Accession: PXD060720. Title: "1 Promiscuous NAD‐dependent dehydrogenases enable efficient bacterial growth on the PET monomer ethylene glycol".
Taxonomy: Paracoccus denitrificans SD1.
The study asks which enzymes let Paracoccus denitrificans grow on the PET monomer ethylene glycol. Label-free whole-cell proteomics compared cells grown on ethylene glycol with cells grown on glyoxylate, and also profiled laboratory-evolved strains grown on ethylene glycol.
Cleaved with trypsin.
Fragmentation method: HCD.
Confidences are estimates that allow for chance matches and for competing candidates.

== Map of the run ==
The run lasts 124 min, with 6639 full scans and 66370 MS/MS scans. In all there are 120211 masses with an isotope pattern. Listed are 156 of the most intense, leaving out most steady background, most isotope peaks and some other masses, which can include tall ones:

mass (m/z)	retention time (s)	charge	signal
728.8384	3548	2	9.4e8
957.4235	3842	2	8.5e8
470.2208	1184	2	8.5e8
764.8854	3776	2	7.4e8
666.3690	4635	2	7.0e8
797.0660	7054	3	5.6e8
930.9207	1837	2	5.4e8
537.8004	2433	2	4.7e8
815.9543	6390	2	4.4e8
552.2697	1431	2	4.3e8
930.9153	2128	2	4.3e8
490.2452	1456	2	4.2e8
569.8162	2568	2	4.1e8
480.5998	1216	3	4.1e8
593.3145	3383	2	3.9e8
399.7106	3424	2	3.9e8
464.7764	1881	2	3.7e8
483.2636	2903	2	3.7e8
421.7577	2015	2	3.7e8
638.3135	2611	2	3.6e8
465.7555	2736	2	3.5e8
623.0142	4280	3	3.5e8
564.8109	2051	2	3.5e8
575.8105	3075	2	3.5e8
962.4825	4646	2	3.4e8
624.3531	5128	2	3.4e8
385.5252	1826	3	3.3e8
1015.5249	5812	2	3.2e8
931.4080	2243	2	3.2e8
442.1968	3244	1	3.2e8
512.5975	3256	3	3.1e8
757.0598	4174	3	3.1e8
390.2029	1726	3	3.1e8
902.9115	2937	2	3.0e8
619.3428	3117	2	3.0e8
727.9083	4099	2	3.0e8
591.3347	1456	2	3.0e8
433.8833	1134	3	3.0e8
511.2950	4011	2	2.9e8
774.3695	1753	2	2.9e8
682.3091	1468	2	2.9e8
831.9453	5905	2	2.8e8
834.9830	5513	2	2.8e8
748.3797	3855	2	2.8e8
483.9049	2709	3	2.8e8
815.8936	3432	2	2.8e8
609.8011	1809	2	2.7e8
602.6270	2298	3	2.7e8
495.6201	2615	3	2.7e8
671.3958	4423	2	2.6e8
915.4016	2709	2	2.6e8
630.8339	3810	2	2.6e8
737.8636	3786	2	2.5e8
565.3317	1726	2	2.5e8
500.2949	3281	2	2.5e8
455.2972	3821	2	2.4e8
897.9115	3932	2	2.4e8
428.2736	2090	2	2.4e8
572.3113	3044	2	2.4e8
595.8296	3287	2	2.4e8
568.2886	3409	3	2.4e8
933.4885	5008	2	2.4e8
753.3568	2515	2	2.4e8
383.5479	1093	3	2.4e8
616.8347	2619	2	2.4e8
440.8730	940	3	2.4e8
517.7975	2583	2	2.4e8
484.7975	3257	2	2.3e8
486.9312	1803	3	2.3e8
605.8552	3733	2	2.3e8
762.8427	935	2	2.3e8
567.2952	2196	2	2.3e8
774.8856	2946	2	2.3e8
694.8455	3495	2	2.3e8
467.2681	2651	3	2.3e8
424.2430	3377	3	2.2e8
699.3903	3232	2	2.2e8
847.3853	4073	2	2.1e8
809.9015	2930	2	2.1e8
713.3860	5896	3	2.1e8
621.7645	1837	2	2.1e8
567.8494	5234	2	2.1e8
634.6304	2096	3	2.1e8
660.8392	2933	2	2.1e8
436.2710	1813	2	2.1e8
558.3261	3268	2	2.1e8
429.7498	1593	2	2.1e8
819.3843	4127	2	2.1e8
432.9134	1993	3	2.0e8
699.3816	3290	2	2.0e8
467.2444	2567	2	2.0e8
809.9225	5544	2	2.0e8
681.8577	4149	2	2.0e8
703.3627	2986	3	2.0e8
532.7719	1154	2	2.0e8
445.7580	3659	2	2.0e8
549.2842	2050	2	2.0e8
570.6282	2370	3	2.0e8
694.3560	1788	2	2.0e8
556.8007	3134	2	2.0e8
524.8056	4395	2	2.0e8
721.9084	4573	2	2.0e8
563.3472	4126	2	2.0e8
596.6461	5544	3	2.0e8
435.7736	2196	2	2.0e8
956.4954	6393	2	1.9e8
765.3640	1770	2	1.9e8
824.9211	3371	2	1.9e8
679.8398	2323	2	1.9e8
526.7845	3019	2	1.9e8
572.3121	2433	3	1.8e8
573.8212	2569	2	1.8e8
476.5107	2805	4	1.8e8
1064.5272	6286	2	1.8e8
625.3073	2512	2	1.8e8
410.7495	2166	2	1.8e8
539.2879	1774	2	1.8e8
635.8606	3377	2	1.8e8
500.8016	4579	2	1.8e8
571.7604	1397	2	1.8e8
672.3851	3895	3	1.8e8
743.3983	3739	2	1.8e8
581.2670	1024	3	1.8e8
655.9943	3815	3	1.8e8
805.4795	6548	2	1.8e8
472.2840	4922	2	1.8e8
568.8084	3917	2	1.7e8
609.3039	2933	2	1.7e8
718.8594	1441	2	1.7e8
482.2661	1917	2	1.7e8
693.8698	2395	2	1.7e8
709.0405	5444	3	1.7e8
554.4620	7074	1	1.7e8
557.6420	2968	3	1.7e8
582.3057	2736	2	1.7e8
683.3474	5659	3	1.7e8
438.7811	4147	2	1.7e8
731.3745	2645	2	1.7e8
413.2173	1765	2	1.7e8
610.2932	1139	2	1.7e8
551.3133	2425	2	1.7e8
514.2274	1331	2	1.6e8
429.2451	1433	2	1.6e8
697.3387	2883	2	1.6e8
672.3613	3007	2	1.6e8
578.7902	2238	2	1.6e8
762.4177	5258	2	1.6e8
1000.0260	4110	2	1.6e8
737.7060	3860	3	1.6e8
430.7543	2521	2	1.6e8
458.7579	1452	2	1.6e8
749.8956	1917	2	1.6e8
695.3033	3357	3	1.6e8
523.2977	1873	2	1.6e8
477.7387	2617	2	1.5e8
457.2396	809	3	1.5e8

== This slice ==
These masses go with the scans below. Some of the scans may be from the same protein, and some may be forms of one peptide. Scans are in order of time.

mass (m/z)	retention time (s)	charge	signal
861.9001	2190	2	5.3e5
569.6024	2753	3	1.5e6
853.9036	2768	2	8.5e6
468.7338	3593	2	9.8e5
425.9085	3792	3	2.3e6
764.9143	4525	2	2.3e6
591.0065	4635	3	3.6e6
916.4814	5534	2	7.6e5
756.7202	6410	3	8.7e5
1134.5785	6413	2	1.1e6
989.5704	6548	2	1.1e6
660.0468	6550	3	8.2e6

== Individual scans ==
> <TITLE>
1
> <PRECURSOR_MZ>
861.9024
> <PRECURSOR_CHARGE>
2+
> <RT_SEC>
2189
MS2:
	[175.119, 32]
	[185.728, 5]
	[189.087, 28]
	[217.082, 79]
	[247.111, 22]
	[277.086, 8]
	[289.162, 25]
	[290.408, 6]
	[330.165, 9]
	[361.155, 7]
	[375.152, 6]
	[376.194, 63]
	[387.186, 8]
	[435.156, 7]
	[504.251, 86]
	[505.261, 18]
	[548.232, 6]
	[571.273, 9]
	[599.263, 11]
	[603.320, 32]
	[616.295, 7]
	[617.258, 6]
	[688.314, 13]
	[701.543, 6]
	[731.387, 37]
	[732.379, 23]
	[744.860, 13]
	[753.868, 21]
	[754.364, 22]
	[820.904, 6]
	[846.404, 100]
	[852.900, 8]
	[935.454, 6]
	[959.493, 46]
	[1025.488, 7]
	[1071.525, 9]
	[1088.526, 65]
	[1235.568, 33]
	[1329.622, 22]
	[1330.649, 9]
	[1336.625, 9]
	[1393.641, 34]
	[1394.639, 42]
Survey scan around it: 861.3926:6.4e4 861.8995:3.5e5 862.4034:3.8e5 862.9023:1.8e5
Leading candidate: SEIGTM[Oxidation]ELDQVQSNR
Assignment confidence: 0.99
Also possible: -
Marked peaks:
y1: 175.119
y2: 289.162
y3: 376.194
y4: 504.251
y5: 603.320
y6: 731.387
y7: 846.404
y8: 959.493
y9: 1088.526
y10: 1235.568
y11: 1336.625
y12: 1393.641
y13(2+): 753.868
b2: 217.082
b3: 330.165
b4: 387.186
y12-18(2+): 688.314
y13-18(2+): 744.860
b6-64: 571.273
b6-18: 617.258
a2: 189.087
prec-18(2+): 852.900
int. M[Oxidation]E: 277.086
int. GTM[Oxidation]E: 435.156
y13(2+)+i: 754.364
y12+i: 1394.639

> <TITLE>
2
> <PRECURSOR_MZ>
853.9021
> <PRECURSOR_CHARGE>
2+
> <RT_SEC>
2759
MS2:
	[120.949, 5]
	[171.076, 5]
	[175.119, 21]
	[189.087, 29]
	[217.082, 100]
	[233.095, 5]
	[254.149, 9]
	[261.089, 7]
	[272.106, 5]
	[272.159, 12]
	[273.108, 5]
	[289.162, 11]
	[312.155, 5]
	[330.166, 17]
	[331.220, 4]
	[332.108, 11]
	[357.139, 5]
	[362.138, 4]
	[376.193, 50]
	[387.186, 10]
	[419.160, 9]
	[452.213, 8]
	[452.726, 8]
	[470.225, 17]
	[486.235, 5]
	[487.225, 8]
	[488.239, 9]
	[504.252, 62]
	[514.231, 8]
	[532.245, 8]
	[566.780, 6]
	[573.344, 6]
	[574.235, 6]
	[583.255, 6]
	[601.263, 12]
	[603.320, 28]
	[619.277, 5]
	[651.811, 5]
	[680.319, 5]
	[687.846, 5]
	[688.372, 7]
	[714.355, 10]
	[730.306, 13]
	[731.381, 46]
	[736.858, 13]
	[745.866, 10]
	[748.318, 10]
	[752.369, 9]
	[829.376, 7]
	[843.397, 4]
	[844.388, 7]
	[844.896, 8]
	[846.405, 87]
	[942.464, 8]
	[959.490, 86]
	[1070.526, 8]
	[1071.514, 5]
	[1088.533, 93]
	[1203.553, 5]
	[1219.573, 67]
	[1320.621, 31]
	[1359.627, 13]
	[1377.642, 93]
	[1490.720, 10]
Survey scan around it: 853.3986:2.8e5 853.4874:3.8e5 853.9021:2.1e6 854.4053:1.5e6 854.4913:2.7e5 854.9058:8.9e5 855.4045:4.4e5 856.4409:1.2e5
Against scan 1, this peptide measures about 16.00 Da lighter. Recurring here: scan 1's y2, y3, y4, y5, y6, y7, y8 and y9. Moved by the same mass, divided by the ion's charge: that scan's y10 to 1219.573, y11 to 1320.621, y12 to 1377.642, y13(2+) to 745.866.
Leading candidate: SEIGTMELDQVQSNR
Assignment confidence: 0.99
Also possible: -
Marked peaks:
y1: 175.119
y2: 289.162
y3: 376.193
y4: 504.252
y5: 603.320
y6: 731.381
y7: 846.405
y8: 959.490
y9: 1088.533
y10: 1219.573
y11: 1320.621
y12: 1377.642
y13: 1490.720
y13(2+): 745.866
b2: 217.082
b3: 330.166
b4: 387.186
b5: 488.239
b6: 619.277
b7: 748.318
b11: 1203.553
y4-17: 487.225
y6-17: 714.355
y7-17: 829.376
y8-17: 942.464
y9-18: 1070.526
y9-17: 1071.514
y11-18(2+): 651.811
y12-18: 1359.627
y12-18(2+): 680.319
y13-18(2+): 736.858
b3-18: 312.155
b5-18: 470.225
b6-18: 601.263
b7-18: 730.306
b8-18: 843.397
a2: 189.087
prec-18(2+): 844.896
int. TM: 233.095
int. IGT-18: 254.149
int. ME: 261.089
int. IGT: 272.159
int. TME: 362.138
int. GTME: 419.160

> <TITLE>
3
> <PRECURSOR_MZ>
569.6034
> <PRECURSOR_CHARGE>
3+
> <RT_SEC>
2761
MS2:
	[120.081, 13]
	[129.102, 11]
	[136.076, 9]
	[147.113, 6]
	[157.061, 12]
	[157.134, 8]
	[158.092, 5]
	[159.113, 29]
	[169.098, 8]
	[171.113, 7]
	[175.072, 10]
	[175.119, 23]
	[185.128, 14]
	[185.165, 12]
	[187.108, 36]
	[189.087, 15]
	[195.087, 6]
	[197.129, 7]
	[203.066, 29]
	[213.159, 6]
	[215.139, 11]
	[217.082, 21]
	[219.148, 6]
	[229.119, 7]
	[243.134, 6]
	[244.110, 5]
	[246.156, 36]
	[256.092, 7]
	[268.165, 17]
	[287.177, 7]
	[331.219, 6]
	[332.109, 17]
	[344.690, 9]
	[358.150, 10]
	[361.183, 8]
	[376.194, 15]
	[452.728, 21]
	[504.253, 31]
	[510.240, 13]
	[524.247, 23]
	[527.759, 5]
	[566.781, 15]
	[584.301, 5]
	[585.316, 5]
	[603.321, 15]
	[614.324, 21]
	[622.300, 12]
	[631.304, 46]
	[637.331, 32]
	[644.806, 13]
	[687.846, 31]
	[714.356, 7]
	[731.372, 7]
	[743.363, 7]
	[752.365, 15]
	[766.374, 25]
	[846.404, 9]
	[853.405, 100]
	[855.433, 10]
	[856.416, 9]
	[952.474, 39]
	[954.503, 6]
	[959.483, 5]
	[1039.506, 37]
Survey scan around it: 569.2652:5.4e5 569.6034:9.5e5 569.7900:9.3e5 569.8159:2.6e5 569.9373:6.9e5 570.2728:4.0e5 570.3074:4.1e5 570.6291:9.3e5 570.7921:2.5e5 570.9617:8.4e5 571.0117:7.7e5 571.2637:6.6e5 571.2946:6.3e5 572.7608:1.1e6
Same neutral mass as scan 2, at another charge and at about the same time. Shared peaks include that scan's b2, y1, y3, y4, y5, y6, y7 and y8.
Leading candidate: SEIGTMELDQVQSNR
Assignment confidence: 0.99
Also possible: -
Marked peaks:
y1: 175.119
y3: 376.194
y4: 504.253
y5: 603.321
y6: 731.372
y7: 846.404
y8: 959.483
b2: 217.082
y1-17: 158.092
y5-18: 585.316
y6-17: 714.356
a2: 189.087

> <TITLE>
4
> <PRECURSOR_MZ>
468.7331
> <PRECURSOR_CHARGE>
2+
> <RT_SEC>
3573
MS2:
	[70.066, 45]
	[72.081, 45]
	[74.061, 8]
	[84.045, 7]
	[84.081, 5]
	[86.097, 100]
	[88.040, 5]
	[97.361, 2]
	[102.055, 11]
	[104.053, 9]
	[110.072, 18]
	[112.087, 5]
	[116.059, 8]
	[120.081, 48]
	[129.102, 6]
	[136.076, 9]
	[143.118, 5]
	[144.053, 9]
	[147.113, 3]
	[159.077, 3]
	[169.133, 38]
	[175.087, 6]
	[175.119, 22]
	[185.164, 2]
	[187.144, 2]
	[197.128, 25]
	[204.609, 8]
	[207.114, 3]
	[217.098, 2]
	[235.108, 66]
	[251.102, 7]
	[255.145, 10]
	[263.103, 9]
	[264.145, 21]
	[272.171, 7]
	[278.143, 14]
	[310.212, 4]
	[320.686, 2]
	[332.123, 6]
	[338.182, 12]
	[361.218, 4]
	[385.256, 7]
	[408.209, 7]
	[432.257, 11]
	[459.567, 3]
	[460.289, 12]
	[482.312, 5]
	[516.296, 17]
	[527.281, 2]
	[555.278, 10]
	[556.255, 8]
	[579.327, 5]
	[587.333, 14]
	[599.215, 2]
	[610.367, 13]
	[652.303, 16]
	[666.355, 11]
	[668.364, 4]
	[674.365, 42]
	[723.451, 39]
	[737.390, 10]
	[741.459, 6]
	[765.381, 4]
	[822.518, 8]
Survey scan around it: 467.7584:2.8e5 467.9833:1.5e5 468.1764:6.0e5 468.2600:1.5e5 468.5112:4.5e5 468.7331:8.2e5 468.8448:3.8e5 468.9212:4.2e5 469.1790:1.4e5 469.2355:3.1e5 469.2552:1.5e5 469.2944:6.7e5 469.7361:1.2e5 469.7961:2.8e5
Leading candidate: DFSAMLPR
Assignment confidence: 0.99
Also possible: -
Marked peaks:
y1: 175.119
y2: 272.171
y3: 385.256
y4: 516.296
y5: 587.333
y6: 674.365
b2: 263.103
y2-17: 255.145
b3-18: 332.123
a1: 88.040
a2: 235.108
int. SA: 159.077
imm P: 70.066
imm L/I: 86.097
imm M: 104.053
imm R-17: 112.087
imm F: 120.081

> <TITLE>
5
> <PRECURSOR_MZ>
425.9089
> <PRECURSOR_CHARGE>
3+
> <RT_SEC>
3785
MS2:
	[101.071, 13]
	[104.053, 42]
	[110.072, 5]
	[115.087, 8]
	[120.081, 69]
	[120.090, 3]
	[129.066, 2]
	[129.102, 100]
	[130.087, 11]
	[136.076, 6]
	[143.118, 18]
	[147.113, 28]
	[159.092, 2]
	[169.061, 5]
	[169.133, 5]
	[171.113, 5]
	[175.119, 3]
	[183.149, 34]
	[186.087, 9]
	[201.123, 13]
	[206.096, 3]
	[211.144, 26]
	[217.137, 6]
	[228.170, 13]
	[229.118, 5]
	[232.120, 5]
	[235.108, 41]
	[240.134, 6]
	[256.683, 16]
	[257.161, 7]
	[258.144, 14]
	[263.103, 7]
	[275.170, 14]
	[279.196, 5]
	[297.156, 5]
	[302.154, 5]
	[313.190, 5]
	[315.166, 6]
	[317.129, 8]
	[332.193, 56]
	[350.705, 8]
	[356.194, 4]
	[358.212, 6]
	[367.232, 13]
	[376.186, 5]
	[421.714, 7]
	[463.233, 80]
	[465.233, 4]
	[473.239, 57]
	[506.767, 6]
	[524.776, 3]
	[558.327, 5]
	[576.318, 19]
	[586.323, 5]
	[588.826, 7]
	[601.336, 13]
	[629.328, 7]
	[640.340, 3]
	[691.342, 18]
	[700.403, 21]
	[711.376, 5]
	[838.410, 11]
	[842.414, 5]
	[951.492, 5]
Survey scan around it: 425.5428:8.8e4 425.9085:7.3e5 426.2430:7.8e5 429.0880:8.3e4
Leading candidate: VKPLFDIMGQK
Assignment confidence: 0.99
Also possible: -
Marked peaks:
y1: 147.113
y2: 275.170
y3: 332.193
y4: 463.233
y4(2+): 232.120
y5: 576.318
y6: 691.342
y7: 838.410
y8: 951.492
y9(2+): 524.776
y10(2+): 588.826
b2: 228.170
b6: 700.403
b6(2+): 350.705
y1-18: 129.102
y1-17: 130.087
y2-18: 257.161
y2-17: 258.144
y3-17: 315.166
b2-17: 211.144
int. GQ: 186.087
int. DI-28: 201.123
int. DI: 229.118
int. FD-28: 235.108
int. FD: 263.103
int. IMG: 302.154
int. MGQ: 317.129
int. PLF: 358.212
int. LFD: 376.186
int. PLFD: 473.239
int. PLFDI: 586.323
imm Q: 101.071
imm M: 104.053
imm F: 120.081

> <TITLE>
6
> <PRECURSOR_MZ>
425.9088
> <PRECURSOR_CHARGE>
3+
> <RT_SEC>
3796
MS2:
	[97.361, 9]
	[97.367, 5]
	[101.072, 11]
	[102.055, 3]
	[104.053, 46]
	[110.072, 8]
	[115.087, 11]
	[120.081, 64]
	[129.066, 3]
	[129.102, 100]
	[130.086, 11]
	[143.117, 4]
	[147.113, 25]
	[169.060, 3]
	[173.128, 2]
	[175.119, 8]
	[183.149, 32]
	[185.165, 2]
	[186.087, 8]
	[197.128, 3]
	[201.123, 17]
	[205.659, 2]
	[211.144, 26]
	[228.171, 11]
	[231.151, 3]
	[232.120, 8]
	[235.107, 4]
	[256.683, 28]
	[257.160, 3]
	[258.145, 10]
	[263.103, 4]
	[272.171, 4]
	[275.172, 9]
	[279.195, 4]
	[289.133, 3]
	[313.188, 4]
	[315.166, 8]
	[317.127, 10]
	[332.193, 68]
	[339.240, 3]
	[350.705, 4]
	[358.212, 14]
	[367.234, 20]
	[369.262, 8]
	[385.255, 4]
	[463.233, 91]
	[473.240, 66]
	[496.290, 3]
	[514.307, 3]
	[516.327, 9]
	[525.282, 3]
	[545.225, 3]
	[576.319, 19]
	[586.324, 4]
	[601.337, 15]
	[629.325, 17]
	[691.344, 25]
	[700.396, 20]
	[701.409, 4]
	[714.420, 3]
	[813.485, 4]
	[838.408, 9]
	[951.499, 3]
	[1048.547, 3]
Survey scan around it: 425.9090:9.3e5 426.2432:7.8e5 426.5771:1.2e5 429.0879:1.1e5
Same precursor as scan 5 and at about the same time. Shared peaks include scan 5's y2, y3, y4, y4(2+), y5, y6, y7 and y8.
Leading candidate: VKPLFDIMGQK
Assignment confidence: 0.99
Also possible: -
Marked peaks:
y1: 147.113
y2: 275.172
y3: 332.193
y4: 463.233
y4(2+): 232.120
y5: 576.319
y6: 691.344
y7: 838.408
y8: 951.499
y9: 1048.547
b2: 228.171
b6: 700.396
b6(2+): 350.705
b7: 813.485
y1-18: 129.102
y1-17: 130.086
y2-18: 257.160
y2-17: 258.145
y3-17: 315.166
b2-17: 211.144
int. GQ: 186.087
int. FD-28: 235.107
int. FD: 263.103
int. MGQ: 317.127
int. KPL: 339.240
int. PLF: 358.212
int. PLFD: 473.240
int. PLFDI: 586.324
imm Q: 101.072
imm M: 104.053
imm F: 120.081
Apparently also in the isolation window: RVLFMDELPR, charge 3, m/z 425.90; its peaks: y1 175.119, y2 272.171, b3 369.262, y3 385.255, b4 516.327, y5 629.325

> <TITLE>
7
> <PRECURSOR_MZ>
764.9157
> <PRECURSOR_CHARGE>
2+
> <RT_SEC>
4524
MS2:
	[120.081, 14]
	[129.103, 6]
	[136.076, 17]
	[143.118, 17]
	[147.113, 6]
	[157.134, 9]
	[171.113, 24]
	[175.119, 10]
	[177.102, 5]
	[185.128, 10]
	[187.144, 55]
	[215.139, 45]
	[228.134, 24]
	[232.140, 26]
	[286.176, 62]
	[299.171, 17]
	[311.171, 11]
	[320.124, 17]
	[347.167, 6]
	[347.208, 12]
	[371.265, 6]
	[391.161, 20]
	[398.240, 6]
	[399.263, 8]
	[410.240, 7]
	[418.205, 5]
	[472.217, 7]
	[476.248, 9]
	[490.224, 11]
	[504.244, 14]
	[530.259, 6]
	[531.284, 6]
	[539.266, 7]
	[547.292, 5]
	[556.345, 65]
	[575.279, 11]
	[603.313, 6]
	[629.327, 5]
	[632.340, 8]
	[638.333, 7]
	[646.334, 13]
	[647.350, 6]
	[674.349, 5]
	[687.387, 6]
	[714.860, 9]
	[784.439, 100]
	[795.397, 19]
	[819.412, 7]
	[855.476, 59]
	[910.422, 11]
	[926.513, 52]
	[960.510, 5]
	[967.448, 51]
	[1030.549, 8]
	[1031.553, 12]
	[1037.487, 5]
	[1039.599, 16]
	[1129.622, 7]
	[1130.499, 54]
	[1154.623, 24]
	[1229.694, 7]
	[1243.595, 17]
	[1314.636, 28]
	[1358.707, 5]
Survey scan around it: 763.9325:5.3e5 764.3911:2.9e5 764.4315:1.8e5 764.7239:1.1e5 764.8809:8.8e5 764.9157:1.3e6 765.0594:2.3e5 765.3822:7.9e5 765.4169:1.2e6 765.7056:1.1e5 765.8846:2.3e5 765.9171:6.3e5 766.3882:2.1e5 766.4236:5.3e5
Leading candidate: VAGFDLAAPMPGGVVK
Assignment confidence: 0.99
Also possible: -
Marked peaks:
y1: 147.113
y6: 556.345
y7: 687.387
y8: 784.439
y9: 855.476
y10: 926.513
y11: 1039.599
y12: 1154.623
y14: 1358.707
b2: 171.113
b3: 228.134
b5: 490.224
b6: 603.313
b7: 674.349
y1-18: 129.103
b5-18: 472.217
a2: 143.118
int. PGGV: 311.171
int. GFD: 320.124
int. AGFD: 391.161
int. PGGVV: 410.240
int. PMPGGV: 539.266
imm F: 120.081
Apparently also in the isolation window: TIALYGDYTLADGR, charge 2, m/z 764.88; its peaks: y1 175.119, b2 215.139, y2 232.140, b3 286.176, y3 347.167, b4 399.263, y4 418.205, y6 632.340, y7 795.397, y8 910.422, y9 967.448, y11 1243.595, y12 1314.636

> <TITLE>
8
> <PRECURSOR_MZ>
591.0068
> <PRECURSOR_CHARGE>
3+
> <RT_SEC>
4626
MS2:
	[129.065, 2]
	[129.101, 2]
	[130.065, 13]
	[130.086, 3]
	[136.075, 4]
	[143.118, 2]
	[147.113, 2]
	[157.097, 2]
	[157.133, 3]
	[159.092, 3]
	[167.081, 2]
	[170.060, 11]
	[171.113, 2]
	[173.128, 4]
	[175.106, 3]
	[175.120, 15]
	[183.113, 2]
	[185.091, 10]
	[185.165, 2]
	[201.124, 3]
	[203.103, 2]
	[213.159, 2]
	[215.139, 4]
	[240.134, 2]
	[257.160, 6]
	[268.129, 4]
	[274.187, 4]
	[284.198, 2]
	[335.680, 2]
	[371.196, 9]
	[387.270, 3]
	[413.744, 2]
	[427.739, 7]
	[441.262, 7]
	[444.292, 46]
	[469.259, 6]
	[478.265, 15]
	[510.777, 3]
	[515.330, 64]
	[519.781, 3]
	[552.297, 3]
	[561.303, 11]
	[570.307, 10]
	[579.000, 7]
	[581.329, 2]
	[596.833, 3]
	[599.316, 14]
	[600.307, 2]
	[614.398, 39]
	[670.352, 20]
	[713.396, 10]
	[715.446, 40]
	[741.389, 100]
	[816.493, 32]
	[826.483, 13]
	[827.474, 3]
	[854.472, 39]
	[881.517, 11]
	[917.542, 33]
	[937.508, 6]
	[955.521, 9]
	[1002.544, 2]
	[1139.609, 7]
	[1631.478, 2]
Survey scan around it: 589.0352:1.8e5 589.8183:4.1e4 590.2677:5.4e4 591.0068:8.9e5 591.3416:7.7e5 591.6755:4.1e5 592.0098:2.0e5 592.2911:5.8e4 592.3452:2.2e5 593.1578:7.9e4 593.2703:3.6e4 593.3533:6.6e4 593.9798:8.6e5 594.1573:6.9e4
Leading candidate: IRDVDAAITTTVAGIVR
Assignment confidence: 0.99
Also possible: -
Marked peaks:
y1: 175.120
y2: 274.187
y3: 387.270
y4: 444.292
y5: 515.330
y6: 614.398
y7: 715.446
y8: 816.493
y9: 917.542
b5: 599.316
b6: 670.352
b6(2+): 335.680
b7: 741.389
b7(2+): 371.196
b8: 854.472
b8(2+): 427.739
b9: 955.521
b9(2+): 478.265
y2-17: 257.160
b9-18: 937.508
b9-18(2+): 469.259
b10-18(2+): 519.781
b11-18: 1139.609
b11-18(2+): 570.307
a7: 713.396
a8: 826.483
int. AG: 129.065
int. VA-28: 143.118
int. VA: 171.113
int. TV-28: 173.128
int. TT-28: 175.106
int. TV-18: 183.113
int. TT-18: 185.091
int. IV-28: 185.165
int. TV: 201.124
int. TT: 203.103
int. IV: 213.159
int. IT: 215.139

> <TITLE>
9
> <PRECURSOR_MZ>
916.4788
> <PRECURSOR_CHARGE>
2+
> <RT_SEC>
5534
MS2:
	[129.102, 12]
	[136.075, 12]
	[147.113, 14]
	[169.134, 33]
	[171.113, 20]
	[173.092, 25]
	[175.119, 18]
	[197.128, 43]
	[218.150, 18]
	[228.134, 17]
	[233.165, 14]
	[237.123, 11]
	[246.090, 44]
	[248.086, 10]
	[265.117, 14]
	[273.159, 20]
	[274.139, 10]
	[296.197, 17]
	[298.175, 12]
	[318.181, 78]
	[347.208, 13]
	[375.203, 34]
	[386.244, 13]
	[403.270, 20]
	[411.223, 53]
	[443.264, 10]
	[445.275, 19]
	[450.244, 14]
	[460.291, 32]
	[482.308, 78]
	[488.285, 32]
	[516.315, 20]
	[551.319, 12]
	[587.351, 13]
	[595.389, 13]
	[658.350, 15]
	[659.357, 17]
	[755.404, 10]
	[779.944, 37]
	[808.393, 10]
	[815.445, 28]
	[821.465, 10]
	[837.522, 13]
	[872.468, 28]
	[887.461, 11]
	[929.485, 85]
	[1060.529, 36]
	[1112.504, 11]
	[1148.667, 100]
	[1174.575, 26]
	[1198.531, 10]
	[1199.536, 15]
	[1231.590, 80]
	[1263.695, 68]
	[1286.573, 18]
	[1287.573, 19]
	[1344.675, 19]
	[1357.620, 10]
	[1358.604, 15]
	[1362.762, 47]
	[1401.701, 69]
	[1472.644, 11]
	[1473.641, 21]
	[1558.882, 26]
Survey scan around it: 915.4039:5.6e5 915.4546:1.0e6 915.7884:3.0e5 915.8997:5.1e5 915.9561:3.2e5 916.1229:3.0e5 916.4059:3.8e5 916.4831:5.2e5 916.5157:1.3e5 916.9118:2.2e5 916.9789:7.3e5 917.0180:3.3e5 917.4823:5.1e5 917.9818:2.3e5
Leading candidate: IGFIGLGNMGGPMAANLAK
Assignment confidence: 0.99
Also possible: -
Marked peaks:
y1: 147.113
y2: 218.150
y4: 445.275
y5: 516.315
y6: 587.351
y8: 815.445
y9: 872.468
y10: 929.485
y11: 1060.529
y12: 1174.575
y13: 1231.590
y14: 1344.675
y15: 1401.701
b2: 171.113
b3: 318.181
b5: 488.285
y1-18: 129.102
b8-17: 755.404
a5: 460.291
int. GLG: 228.134
int. MGG: 246.090
int. GFIG: 375.203
Apparently also in the isolation window: TATPVVDPVDEILPPLR, charge 2, m/z 916.51; its peaks: b2 173.092, y1 175.119, b3 274.139, y4 482.308, y5 595.389, y7 837.522, y10 1148.667, y11 1263.695, y12 1362.762, y14 1558.882

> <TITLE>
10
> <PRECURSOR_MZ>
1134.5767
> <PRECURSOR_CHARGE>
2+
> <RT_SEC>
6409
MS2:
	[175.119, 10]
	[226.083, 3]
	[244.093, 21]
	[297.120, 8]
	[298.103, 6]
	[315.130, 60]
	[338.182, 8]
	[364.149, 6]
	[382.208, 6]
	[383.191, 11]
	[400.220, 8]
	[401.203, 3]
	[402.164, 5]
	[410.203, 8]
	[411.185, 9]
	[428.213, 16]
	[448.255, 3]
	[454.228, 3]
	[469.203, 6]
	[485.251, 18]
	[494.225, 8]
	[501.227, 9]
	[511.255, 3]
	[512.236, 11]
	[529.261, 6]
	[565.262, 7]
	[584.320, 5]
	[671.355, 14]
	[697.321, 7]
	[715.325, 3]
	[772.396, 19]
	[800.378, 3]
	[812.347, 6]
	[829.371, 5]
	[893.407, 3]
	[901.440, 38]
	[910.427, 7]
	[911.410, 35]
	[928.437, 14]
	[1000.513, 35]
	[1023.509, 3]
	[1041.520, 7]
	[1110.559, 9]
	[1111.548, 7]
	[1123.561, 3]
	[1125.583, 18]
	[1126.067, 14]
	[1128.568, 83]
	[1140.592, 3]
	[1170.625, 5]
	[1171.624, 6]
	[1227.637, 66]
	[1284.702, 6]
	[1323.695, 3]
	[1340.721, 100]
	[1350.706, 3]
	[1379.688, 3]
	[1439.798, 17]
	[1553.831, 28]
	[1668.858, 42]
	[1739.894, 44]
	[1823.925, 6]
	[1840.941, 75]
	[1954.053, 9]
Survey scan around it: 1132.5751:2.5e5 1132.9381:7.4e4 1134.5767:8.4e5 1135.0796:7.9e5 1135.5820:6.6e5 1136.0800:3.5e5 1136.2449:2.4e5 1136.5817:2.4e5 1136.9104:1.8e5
Leading candidate: QDAITADNVLVQVETSVFYR
Assignment confidence: 0.99
Also possible: -
Marked peaks:
y1: 175.119
y2: 338.182
y3: 485.251
y4: 584.320
y5: 671.355
y6: 772.396
y7: 901.440
y8: 1000.513
y9: 1128.568
y10: 1227.637
y11: 1340.721
y12: 1439.798
y13: 1553.831
y14: 1668.858
y15: 1739.894
y16: 1840.941
b2: 244.093
b3: 315.130
b4: 428.213
b5: 529.261
b7: 715.325
b8: 829.371
b9: 928.437
b10: 1041.520
b11: 1140.592
y9-18: 1110.559
y9-17: 1111.548
y11-17: 1323.695
y16-17: 1823.925
b2-18: 226.083
b3-18: 297.120
b3-17: 298.103
b4-18: 410.203
b4-17: 411.185
b5-18: 511.255
b5-17: 512.236
b7-18: 697.321
b8-17: 812.347
b9-18: 910.427
b9-17: 911.410
b10-18: 1023.509
b11-17: 1123.561
a4: 400.220
prec-18(2+): 1125.583
prec-17(2+): 1126.067
int. DAIT: 401.203
int. TADN: 402.164

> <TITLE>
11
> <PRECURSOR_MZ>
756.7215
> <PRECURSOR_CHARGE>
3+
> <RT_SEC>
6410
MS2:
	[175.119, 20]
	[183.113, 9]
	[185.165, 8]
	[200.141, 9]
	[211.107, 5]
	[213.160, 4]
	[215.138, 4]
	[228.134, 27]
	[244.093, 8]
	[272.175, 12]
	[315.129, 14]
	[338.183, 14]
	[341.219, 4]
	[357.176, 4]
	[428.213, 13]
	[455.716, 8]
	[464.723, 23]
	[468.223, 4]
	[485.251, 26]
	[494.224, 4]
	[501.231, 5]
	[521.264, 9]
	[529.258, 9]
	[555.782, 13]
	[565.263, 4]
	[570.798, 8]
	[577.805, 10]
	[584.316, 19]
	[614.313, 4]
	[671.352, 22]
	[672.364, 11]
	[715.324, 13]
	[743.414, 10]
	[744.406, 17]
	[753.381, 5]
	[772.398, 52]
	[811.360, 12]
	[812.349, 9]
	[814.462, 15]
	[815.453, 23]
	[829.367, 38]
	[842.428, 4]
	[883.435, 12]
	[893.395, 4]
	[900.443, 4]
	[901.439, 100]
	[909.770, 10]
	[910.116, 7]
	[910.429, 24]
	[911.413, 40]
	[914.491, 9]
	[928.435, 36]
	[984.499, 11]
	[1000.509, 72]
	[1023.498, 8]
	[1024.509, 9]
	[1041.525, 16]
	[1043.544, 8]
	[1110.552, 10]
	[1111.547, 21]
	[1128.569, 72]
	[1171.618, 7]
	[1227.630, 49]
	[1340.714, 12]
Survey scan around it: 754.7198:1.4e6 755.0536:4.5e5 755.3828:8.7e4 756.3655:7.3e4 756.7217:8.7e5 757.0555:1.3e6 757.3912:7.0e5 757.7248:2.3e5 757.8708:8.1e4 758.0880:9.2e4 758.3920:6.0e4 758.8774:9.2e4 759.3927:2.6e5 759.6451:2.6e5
Same neutral mass as scan 10, at another charge and at about the same time. Recurring here: that scan's y4, y5, y6, y7, y8, y9, y10 and y11.
Leading candidate: QDAITADNVLVQVETSVFYR
Assignment confidence: 0.99
Also possible: -
Marked peaks:
y1: 175.119
y2: 338.183
y3: 485.251
y4: 584.316
y5: 671.352
y6: 772.398
y7: 901.439
y8: 1000.509
y9: 1128.569
y10: 1227.630
y10(2+): 614.313
y11: 1340.714
b2: 244.093
b3: 315.129
b4: 428.213
b5: 529.258
b7: 715.324
b8: 829.367
b9: 928.435
b10: 1041.525
y3-17: 468.223
y7-18: 883.435
y9-18: 1110.552
y9-17: 1111.547
y9-18(2+): 555.782
b8-18: 811.360
b8-17: 812.349
b9-18: 910.429
b9-17: 911.413
b10-18: 1023.498
b10-17: 1024.509
a9: 900.443
int. VL-28: 185.165
int. VQ-28: 200.141
int. VL: 213.160
int. IT: 215.138
int. VQ: 228.134
int. LVQ: 341.219
int. QVE: 357.176

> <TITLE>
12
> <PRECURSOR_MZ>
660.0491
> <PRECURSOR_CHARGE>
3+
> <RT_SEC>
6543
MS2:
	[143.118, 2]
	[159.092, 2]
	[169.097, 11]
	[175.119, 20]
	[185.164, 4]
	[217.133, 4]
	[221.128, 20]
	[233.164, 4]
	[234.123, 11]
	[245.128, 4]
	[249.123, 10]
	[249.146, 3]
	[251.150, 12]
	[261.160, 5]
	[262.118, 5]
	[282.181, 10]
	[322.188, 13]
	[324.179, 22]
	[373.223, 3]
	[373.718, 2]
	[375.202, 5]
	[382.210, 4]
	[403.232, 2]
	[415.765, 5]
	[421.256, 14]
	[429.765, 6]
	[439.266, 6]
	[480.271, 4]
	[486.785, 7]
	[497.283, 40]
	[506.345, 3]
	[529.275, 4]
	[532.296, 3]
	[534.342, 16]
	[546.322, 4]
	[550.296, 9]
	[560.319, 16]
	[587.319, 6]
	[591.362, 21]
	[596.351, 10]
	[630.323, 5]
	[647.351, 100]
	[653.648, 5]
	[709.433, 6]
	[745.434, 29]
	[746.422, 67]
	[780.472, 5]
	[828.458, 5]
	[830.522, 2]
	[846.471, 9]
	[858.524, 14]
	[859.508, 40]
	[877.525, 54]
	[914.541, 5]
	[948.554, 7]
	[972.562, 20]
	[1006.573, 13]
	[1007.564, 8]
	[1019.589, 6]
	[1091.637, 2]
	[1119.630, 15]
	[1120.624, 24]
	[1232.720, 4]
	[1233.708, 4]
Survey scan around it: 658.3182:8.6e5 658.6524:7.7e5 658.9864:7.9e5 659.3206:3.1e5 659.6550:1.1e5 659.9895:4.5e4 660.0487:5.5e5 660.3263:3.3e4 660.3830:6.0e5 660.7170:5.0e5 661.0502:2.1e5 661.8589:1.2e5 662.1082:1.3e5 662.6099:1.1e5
Leading candidate: LHAVLGPGINFIVPFLDR
Assignment confidence: 0.99
Also possible: -
Marked peaks:
y1: 175.119
y3: 403.232
y4: 550.296
y5: 647.351
y5(2+): 324.179
y6: 746.422
y6(2+): 373.718
y7: 859.508
y8: 1006.573
y9: 1120.624
y10: 1233.708
b2: 251.150
b3: 322.188
b4: 421.256
b5: 534.342
b6: 591.362
b8: 745.434
b8(2+): 373.223
b9: 858.524
b9(2+): 429.765
b10: 972.562
b10(2+): 486.785
b11: 1119.630
b11(2+): 560.319
b12: 1232.720
y4-18: 532.296
y5-17: 630.323
a5: 506.345
a9: 830.522
a11: 1091.637
int. PF-28: 217.133
int. FI-28: 233.164
int. NF-28: 234.123
int. PF: 245.128
int. FI: 261.160
int. NF: 262.118
int. INF: 375.202
int. PGIN: 382.210
int. PGINF: 529.275

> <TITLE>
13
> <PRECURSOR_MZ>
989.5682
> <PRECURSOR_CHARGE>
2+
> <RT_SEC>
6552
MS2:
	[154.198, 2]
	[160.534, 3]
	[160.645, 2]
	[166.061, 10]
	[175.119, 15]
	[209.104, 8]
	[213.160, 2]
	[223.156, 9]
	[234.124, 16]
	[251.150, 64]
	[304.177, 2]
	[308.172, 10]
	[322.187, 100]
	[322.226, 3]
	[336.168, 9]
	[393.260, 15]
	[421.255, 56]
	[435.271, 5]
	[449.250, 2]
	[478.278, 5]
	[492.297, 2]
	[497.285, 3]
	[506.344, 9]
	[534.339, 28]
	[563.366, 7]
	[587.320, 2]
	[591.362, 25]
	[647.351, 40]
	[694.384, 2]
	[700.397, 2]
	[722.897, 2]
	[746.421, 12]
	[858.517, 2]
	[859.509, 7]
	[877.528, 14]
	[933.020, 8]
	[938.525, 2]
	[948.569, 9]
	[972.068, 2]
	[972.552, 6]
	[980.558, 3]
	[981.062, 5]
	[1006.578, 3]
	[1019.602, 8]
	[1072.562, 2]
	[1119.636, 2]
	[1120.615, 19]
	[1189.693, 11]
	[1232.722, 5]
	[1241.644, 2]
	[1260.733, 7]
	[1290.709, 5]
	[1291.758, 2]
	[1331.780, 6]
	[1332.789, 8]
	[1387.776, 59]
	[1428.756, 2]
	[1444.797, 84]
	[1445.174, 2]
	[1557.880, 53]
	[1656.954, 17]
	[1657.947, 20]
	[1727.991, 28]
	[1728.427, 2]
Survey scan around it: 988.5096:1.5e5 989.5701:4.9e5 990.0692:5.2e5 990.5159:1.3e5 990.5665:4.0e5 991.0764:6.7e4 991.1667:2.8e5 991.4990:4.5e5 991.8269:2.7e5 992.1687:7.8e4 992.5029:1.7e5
Same neutral mass as scan 12, in a different charge state and at about the same time. Recurring here: scan 12's b11, b12, y1, y5, y6, y7, y8 and y9.
Leading candidate: LHAVLGPGINFIVPFLDR
Assignment confidence: 0.99
Also possible: -
Marked peaks:
y1: 175.119
y5: 647.351
y6: 746.421
y7: 859.509
y8: 1006.578
y9: 1120.615
y11: 1290.709
y12: 1387.776
y12(2+): 694.384
y13: 1444.797
y13(2+): 722.897
y14: 1557.880
y15: 1656.954
y16: 1727.991
y17(2+): 933.020
b2: 251.150
b3: 322.187
b4: 421.255
b5: 534.339
b6: 591.362
b9: 858.517
b10: 972.552
b11: 1119.636
b12: 1232.722
b13: 1331.780
b3-18: 304.177
b10-17(2+): 478.278
a2: 223.156
a4: 393.260
a5: 506.344
a6: 563.366
prec-18(2+): 980.558
prec-17(2+): 981.062
int. HA: 209.104
int. VL: 213.160
int. HAV: 308.172
b13+i: 1332.789
y15+i: 1657.947

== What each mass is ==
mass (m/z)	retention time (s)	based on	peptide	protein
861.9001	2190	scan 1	SEIGTM[Oxidation]ELDQVQSNR	SPFH domain, Band 7 family protein (A1AY30)
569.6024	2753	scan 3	SEIGTMELDQVQSNR	SPFH domain, Band 7 family protein (A1AY30)
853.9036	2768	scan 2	SEIGTMELDQVQSNR	SPFH domain, Band 7 family protein (A1AY30)
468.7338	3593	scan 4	DFSAMLPR	3-hydroxyisobutyrate dehydrogenase (A1BAK2)
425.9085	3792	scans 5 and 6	VKPLFDIMGQK	3-hydroxyisobutyrate dehydrogenase (A1BAK2)
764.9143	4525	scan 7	VAGFDLAAPMPGGVVK	3-hydroxyisobutyrate dehydrogenase (A1BAK2)
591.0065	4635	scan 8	IRDVDAAITTTVAGIVR	SPFH domain, Band 7 family protein (A1AY30)
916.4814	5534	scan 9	IGFIGLGNMGGPMAANLAK	3-hydroxyisobutyrate dehydrogenase (A1BAK2)
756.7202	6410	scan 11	QDAITADNVLVQVETSVFYR	SPFH domain, Band 7 family protein (A1AY30)
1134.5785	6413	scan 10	QDAITADNVLVQVETSVFYR	SPFH domain, Band 7 family protein (A1AY30)
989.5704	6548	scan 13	LHAVLGPGINFIVPFLDR	SPFH domain, Band 7 family protein (A1AY30)
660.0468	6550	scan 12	LHAVLGPGINFIVPFLDR	SPFH domain, Band 7 family protein (A1AY30)

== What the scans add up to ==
- Scans 1, 2, 3, 8, 10, 11, 12 and 13: 4 peptides of SPFH domain, Band 7 family protein (Pden_0057, A1AY30). These scans cover residues 47-64, 81-100 and 111-142 of its 295 residues.
- Scans 4, 5, 6, 7 and 9: 4 peptides of 3-hydroxyisobutyrate dehydrogenase (Pden_4482, A1BAK2). These scans cover residues 3-21, 26-41, 138-148 and 276-283 of its 291 residues.